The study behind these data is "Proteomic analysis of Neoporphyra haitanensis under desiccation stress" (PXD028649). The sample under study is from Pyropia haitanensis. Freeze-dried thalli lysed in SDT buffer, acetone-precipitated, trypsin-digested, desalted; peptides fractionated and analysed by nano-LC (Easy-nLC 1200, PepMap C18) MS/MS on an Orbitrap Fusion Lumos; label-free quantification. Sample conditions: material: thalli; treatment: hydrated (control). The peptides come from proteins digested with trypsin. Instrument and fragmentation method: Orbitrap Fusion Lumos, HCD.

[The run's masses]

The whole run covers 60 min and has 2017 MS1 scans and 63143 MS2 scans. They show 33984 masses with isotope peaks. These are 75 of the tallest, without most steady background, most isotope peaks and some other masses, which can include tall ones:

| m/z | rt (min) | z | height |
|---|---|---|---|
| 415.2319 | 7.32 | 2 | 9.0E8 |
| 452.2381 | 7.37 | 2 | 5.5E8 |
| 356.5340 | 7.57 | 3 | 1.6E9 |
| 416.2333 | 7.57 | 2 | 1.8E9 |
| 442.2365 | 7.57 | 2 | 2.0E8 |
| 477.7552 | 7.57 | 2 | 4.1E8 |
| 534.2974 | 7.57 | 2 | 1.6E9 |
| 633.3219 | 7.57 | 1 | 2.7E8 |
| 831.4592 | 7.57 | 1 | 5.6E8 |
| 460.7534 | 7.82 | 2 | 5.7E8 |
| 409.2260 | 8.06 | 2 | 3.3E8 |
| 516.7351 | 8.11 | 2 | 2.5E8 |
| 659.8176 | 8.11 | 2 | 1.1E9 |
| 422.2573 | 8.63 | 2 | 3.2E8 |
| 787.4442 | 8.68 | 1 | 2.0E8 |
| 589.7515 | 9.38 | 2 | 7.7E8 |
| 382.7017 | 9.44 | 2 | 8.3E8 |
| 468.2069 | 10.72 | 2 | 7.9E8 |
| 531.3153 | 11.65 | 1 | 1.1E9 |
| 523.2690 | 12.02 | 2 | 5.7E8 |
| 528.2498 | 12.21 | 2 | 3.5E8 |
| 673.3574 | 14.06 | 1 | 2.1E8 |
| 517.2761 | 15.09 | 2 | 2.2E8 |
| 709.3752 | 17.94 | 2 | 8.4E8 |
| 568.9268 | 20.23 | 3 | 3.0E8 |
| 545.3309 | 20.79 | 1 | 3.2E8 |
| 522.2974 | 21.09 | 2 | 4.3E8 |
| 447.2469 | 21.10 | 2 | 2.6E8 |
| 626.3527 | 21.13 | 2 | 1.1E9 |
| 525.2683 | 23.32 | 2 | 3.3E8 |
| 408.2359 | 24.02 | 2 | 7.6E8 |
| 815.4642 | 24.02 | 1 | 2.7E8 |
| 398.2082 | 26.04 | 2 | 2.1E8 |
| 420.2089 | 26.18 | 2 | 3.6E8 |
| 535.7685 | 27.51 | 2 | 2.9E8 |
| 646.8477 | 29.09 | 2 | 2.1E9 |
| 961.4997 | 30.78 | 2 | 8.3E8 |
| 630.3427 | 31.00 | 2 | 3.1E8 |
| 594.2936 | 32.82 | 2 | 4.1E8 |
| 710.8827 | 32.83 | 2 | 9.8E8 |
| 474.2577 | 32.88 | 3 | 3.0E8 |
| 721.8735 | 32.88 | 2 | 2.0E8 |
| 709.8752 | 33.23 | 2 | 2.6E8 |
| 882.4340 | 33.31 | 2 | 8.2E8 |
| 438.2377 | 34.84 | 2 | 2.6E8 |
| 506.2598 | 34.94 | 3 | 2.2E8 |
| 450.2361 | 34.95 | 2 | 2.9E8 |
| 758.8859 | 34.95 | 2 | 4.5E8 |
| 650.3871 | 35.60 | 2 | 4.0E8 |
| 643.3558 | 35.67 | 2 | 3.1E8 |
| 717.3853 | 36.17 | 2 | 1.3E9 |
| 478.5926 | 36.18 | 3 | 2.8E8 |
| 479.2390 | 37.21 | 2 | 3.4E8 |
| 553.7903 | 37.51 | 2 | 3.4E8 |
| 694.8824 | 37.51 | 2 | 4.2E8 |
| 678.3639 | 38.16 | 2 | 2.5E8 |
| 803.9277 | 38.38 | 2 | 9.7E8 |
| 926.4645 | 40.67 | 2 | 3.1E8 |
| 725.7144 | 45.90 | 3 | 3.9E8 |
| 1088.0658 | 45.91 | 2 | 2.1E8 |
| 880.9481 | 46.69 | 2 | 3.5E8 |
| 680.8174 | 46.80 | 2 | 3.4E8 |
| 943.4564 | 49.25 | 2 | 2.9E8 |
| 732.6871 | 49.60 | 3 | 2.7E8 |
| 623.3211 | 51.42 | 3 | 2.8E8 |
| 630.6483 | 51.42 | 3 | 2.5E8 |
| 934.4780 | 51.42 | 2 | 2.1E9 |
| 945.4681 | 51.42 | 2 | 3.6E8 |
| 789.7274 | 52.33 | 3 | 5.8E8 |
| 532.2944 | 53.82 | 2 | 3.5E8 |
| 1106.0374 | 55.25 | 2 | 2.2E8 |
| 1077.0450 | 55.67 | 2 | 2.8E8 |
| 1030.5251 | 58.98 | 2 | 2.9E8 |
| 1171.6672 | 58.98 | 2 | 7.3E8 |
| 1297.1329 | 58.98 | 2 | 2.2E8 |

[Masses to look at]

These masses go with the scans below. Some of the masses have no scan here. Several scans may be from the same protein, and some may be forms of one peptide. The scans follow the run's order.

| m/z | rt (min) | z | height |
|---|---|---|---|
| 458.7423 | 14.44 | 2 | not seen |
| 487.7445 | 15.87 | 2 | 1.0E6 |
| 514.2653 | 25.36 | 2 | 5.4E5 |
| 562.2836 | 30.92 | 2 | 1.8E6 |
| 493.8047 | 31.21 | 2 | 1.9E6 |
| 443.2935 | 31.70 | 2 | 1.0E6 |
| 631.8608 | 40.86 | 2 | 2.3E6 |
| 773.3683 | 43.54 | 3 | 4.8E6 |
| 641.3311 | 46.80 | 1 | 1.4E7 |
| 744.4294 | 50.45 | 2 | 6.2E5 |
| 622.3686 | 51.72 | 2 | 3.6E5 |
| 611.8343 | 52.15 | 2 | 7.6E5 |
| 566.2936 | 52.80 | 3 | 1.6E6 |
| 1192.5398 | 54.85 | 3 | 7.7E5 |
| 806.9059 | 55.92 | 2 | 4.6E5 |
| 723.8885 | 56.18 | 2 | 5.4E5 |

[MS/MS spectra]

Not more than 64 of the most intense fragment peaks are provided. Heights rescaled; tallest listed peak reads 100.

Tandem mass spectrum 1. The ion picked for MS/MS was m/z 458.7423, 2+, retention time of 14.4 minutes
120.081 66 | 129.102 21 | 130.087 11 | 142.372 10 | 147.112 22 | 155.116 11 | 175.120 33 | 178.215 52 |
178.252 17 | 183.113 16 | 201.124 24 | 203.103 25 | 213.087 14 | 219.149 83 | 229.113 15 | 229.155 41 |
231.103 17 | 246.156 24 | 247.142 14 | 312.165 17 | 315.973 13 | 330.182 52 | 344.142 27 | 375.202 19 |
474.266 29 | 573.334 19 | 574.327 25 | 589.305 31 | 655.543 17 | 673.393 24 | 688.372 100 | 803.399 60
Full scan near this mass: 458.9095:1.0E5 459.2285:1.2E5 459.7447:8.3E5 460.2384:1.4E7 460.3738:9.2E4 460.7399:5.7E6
First choice: LDDVVEAR - 0.99
Interpreted peaks:
175.120,y1
246.156,y2
375.202,y3
474.266,y4
573.334,y5
688.372,y6
803.399,y7
344.142,b3
201.124,a2

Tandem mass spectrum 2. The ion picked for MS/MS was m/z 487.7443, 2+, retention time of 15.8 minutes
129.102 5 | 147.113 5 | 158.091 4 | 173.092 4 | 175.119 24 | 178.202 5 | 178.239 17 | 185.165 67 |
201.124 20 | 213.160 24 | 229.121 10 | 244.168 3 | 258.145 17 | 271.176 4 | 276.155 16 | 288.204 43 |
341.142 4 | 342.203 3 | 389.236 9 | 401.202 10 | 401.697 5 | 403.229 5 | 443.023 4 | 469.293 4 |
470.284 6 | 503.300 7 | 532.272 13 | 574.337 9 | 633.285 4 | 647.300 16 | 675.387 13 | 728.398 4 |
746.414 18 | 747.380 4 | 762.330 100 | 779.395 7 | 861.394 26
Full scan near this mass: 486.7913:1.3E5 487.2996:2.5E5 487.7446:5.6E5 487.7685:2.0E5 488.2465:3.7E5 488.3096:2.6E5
First choice: LVDDEDLR - 0.99
Interpreted peaks:
175.119,y1
288.204,y2
403.229,y3
532.272,y4
647.300,y5
762.330,y6
861.394,y7
213.160,b2
158.091,y1-NH3
271.176,y2-NH3
185.165,a2

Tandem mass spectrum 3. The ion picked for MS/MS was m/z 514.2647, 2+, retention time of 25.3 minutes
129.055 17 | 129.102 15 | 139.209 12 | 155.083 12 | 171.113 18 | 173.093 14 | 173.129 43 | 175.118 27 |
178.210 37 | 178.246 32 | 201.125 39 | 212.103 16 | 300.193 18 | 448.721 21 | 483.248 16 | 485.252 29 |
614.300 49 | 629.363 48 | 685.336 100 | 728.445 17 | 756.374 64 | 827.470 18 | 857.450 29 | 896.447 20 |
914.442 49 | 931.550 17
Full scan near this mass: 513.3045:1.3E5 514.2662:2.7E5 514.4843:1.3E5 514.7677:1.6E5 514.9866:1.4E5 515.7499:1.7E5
First choice: LGTAAEFYR - 0.99
Interpreted peaks:
175.118,y1
485.252,y3
614.300,y4
685.336,y5
756.374,y6
914.442,y8
171.113,b2
896.447,y8-H2O
448.721,y8-H2O²⁺
155.083,TA-H2O internal
173.093,TA internal

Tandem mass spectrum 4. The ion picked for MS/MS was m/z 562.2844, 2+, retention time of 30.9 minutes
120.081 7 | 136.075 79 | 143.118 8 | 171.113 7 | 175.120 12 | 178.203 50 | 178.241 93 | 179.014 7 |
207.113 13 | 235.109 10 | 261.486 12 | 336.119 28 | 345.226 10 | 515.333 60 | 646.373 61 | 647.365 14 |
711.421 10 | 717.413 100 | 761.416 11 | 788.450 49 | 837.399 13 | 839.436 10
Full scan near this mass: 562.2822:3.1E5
First choice: GDYAAMGIAVR - 0.99
Interpreted peaks:
175.120,y1
345.226,y3
515.333,y5
646.373,y6
717.413,y7
788.450,y8
336.119,b3
143.118,GI-CO internal
171.113,GI internal
207.113,YA-CO internal
235.109,YA internal
136.075,Y immonium

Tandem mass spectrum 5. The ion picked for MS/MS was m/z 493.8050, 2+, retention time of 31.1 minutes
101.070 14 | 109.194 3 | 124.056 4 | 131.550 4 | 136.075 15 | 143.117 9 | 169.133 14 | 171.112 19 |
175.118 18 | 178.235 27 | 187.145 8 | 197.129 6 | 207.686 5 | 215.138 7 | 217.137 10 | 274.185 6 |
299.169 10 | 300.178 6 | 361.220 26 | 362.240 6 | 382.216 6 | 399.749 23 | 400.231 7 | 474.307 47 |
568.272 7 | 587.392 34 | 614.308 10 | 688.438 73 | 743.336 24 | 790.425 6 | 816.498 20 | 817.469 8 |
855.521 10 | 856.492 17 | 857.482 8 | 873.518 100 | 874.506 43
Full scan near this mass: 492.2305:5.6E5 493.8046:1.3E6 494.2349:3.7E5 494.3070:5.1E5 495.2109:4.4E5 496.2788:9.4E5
First choice: IGQTLLSVR - 0.99
Interpreted peaks:
175.118,y1
274.185,y2
361.220,y3
474.307,y4
587.392,y5
688.438,y6
816.498,y7
873.518,y8
171.112,b2
299.169,b3
399.749,y7-H2O²⁺
400.231,y7-NH3²⁺
855.521,y8-H2O
856.492,y8-NH3
382.216,b4-H2O
143.117,a2
187.145,TL-CO internal
197.129,TL-H2O internal
215.138,TL internal
101.070,Q immonium

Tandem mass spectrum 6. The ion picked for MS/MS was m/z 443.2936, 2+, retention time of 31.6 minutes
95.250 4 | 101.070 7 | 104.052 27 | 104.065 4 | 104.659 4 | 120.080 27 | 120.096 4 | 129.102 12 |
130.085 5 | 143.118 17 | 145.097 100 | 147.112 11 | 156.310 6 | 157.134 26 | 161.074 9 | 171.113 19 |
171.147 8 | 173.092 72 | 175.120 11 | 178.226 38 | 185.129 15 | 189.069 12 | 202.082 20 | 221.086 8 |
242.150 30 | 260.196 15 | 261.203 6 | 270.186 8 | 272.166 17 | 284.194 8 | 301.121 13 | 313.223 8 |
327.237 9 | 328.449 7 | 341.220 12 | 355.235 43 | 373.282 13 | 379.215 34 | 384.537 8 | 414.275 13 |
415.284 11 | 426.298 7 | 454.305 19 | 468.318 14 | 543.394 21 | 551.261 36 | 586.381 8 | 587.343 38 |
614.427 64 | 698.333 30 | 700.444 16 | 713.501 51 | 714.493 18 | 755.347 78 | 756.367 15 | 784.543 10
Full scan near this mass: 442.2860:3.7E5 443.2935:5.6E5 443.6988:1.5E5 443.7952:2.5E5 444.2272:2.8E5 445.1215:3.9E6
First choice: TAVAVALIK - 0.95
Interpreted peaks:
147.112,y1
260.196,y2
373.282,y3
543.394,y5
614.427,y6
713.501,y7
784.543,y8
173.092,b2
129.102,y1-H2O
130.085,y1-NH3
145.097,a2
242.150,AVA internal
341.220,AVAV internal
355.235,AVAL internal

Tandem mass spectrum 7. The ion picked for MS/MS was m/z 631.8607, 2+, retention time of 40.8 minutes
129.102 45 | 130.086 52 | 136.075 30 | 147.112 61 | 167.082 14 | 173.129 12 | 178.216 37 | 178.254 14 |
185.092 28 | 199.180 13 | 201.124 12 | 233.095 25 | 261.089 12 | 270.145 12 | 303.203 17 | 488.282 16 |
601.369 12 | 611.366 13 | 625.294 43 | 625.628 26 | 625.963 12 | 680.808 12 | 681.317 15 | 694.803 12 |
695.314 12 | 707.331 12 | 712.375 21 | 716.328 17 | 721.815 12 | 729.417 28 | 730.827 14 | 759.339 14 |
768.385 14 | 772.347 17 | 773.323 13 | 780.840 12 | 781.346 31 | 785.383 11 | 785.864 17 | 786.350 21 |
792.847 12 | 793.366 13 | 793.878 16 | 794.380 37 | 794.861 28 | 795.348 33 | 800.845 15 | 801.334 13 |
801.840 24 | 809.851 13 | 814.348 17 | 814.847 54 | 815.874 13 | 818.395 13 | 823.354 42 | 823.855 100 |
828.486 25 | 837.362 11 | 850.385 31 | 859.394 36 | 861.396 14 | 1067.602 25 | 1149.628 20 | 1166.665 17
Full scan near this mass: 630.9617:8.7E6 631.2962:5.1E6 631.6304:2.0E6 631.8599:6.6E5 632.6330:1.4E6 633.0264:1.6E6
First choice: ISSFVQLAQAAK - 0.98
Interpreted peaks:
147.112,y1
488.282,y5
601.369,y6
729.417,y7
828.486,y8
1149.628,y11
201.124,b2
129.102,y1-H2O
130.086,y1-NH3
270.145,b3-H2O
173.129,a2

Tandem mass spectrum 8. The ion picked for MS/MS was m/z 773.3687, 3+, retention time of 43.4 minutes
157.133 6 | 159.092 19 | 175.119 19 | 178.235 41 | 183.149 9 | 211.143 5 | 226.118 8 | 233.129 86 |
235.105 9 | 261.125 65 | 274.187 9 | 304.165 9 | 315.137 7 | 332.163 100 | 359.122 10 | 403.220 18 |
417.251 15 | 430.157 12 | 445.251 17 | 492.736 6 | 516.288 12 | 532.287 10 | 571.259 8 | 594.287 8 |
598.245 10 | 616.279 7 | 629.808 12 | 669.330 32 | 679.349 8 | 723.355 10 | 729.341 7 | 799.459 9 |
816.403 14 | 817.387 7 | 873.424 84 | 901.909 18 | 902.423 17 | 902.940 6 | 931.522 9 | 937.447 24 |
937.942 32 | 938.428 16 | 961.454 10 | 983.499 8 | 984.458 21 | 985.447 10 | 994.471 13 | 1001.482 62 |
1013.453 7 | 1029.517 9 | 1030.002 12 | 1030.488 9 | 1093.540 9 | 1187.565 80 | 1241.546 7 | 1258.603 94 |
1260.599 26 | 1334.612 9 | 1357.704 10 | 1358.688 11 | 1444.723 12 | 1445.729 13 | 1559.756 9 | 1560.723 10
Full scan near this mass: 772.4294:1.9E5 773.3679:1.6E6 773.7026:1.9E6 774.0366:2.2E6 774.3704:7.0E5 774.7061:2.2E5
First choice: no confident match

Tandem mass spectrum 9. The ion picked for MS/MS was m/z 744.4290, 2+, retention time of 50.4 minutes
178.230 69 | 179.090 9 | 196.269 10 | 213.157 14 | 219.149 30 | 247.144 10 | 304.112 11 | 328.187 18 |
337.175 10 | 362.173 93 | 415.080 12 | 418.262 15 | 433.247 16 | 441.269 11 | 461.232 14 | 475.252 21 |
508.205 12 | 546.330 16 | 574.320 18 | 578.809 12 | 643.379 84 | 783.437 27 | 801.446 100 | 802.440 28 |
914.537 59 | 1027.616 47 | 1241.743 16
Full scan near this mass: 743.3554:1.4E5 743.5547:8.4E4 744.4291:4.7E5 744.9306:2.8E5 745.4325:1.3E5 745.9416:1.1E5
First choice: VFDVLLGTPQTGLK - 0.99
Interpreted peaks:
418.262,y4
546.330,y5
643.379,y6
801.446,y8
914.537,y9
1027.616,y10
247.144,b2
362.173,b3
461.232,b4
574.320,b5
783.437,y8-H2O
219.149,a2
433.247,a4
328.187,DVL internal
441.269,DVLL internal
475.252,FDVL internal

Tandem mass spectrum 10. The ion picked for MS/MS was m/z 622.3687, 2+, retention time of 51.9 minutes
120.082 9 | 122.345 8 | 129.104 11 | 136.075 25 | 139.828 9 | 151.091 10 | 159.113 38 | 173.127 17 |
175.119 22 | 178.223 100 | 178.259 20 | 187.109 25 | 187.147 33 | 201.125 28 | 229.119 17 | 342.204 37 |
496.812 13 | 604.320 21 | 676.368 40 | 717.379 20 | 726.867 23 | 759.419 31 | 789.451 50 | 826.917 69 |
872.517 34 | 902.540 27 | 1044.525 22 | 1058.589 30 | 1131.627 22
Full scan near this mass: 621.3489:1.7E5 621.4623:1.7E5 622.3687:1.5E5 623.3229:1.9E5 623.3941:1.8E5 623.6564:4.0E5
First choice: IDLLLTAVTER - 0.95
Interpreted peaks:
175.119,y1
676.368,y6
789.451,y7
902.540,y8
229.119,b2
342.204,b3
201.125,a2

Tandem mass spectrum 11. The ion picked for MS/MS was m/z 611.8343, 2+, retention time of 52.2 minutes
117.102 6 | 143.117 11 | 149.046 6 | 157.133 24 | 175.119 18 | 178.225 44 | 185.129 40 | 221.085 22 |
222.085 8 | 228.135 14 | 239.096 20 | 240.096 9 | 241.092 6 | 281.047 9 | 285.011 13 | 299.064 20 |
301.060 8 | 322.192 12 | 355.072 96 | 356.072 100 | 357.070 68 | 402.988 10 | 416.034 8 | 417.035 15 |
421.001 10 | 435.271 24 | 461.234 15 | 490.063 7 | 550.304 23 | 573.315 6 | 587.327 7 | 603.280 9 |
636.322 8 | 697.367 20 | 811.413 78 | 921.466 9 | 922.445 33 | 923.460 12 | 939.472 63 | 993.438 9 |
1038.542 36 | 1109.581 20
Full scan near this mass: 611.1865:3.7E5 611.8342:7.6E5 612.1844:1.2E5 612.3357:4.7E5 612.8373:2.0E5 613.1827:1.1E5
First choice: LAVQNFDIFR - 0.99
Interpreted peaks:
175.119,y1
322.192,y2
435.271,y3
550.304,y4
697.367,y5
811.413,y6
939.472,y7
1038.542,y8
1109.581,y9
185.129,b2
921.466,y7-H2O
922.445,y7-NH3
461.234,y7-H2O²⁺
157.133,a2
228.135,VQ internal

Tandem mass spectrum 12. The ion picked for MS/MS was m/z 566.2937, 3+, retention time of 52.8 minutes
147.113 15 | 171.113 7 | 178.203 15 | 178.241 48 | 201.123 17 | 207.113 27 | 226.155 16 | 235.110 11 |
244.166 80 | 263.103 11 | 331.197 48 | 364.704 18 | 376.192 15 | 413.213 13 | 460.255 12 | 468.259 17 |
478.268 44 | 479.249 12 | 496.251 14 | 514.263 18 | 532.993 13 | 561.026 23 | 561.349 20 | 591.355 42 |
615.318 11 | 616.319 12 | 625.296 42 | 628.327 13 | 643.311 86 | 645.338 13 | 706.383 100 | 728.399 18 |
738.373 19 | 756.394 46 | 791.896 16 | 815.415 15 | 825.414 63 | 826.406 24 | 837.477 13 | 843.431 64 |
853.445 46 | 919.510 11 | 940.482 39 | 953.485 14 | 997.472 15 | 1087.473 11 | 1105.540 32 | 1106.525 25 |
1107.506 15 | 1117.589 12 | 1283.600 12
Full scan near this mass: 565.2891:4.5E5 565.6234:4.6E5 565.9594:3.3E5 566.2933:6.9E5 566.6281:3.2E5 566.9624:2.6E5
First choice: ELRDELSFDIFSPK isolated at M+1 - 0.99
Interpreted peaks:
147.113,y1
244.166,y2
331.197,y3
478.268,y4
591.355,y5
706.383,y6
853.445,y7
940.482,y8
514.263,b4
643.311,b5
756.394,b6
843.431,b7
226.155,y2-H2O
460.255,y4-H2O
496.251,b4-H2O
625.296,b5-H2O
738.373,b6-H2O
825.414,b7-H2O
826.406,b7-NH3
413.213,b7-H2O²⁺
728.399,a6
201.123,LS internal
207.113,SF-CO internal
235.110,SF internal
263.103,FD internal

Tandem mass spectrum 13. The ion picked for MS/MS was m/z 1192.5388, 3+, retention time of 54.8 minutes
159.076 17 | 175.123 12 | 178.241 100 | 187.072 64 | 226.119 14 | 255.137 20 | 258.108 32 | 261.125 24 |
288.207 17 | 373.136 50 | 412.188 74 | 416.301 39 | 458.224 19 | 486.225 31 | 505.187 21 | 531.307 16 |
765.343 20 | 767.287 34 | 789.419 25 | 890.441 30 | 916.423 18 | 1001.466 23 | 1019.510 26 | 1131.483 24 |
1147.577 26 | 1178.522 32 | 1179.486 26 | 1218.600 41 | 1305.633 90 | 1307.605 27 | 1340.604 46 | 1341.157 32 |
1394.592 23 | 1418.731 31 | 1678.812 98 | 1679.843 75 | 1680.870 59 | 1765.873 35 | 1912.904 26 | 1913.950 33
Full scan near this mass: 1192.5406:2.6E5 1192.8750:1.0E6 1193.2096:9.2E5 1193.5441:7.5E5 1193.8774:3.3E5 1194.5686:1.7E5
First choice: GEADLPAGADPYEDFDFSPYLSAEQTEEDLRK - 0.90
Interpreted peaks:
416.301,y3
789.419,y6
890.441,y7
1147.577,y9
1218.600,y10
1305.633,y11
1418.731,y12
1678.812,y14
1765.873,y15
1912.904,y16
187.072,b2
258.108,b3
373.136,b4
486.225,b5
159.076,a2
458.224,a5
226.119,PAG internal
261.125,PY internal
767.287,PYEDFD internal

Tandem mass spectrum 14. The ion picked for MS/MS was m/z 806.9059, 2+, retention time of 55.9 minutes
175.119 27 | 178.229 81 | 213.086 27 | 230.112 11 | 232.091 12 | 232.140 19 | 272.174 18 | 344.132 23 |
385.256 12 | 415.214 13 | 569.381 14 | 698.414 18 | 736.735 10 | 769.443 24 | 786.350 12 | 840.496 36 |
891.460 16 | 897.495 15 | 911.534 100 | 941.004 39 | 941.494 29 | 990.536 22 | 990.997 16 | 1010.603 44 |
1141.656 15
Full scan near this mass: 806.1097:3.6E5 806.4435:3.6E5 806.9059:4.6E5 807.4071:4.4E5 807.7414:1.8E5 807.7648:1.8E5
First choice: DGSPDMVAAAEAILPR - 0.99
Interpreted peaks:
175.119,y1
272.174,y2
385.256,y3
569.381,y5
698.414,y6
840.496,y8
911.534,y9
1010.603,y10
1141.656,y11
232.091,a3
213.086,PD internal

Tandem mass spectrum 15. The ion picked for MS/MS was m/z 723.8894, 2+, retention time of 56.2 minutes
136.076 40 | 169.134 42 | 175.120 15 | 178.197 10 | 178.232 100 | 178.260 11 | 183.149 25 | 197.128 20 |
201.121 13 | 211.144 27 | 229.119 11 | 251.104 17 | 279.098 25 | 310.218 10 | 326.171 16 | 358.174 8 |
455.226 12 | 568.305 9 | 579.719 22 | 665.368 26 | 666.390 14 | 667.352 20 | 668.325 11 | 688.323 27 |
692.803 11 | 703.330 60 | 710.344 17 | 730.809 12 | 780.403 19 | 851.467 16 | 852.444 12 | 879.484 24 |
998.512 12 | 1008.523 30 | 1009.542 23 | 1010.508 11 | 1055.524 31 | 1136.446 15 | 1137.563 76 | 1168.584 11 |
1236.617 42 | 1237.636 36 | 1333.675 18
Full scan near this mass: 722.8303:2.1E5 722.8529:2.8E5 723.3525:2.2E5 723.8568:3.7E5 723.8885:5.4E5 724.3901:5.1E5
First choice: LPVEEVDFLVMR - 0.99
Interpreted peaks:
175.120,y1
665.368,y5
780.403,y6
879.484,y7
1008.523,y8
1137.563,y9
1236.617,y10
1333.675,y11
667.352,y11²⁺
211.144,b2
310.218,b3
568.305,b5
183.149,a2
326.171,PVE internal

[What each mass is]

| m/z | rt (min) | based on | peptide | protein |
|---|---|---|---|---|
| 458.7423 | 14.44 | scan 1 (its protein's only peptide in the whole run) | LDDVVEAR | Uncharacterized protein (A0ACC3CCA3) (rests on one peptide) |
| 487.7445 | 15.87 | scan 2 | LVDDEDLR | Uncharacterized protein (A0ACC3CBH3) |
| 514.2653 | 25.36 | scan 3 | LGTAAEFYR | Uncharacterized protein (A0ACC3CCR1) |
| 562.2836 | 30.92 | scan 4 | GDYAAMGIAVR | Uncharacterized protein (A0ACC3CBH3) |
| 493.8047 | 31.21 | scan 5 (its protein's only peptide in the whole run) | IGQTLLSVR | Uncharacterized protein (A0ACC3BPA3) (rests on one peptide) |
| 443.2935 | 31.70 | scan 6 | TAVAVALIK | Uncharacterized protein (A0ACC3BNL3) |
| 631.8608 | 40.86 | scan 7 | ISSFVQLAQAAK | Uncharacterized protein (A0ACC3CBH3) |
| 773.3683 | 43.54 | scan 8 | unknown | - |
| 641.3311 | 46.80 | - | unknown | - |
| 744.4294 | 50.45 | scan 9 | VFDVLLGTPQTGLK | Uncharacterized protein (A0ACC3CCC5) |
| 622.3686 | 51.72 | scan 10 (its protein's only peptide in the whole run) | IDLLLTAVTER | Uncharacterized protein (A0ACC3C2A2) (rests on one peptide) |
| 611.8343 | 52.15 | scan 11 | LAVQNFDIFR | Uncharacterized protein (A0ACC3CCC5) |
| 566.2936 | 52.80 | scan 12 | ELRDELSFDIFSPK isolated at M+1 | Uncharacterized protein (A0ACC3CBH3) |
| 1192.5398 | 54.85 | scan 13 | GEADLPAGADPYEDFDFSPYLSAEQTEEDLRK | Uncharacterized protein (A0ACC3CBH3) |
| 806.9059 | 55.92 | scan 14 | DGSPDMVAAAEAILPR | Uncharacterized protein (A0ACC3CBH3) |
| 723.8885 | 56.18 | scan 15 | LPVEEVDFLVMR | Uncharacterized protein (A0ACC3CCR1) |

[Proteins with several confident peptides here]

- Scans 2, 4, 7, 12, 13 and 14: 6 peptides of Uncharacterized protein (I4F81_009634, A0ACC3CBH3, Pyropia yezoensis). These scans cover residues 4-47, 220-235, 277-290, 296-306 and 593-600 of its 643 residues.
- Scans 3 and 15: 2 peptides of Uncharacterized protein (I4F81_010459, A0ACC3CCR1, Pyropia yezoensis). These scans cover residues 178-186 and 319-330 of its 393 residues.
- Scans 9 and 11: 2 peptides of Uncharacterized protein (I4F81_010146, A0ACC3CCC5, Pyropia yezoensis). These scans cover residues 135-158 of its 211 residues.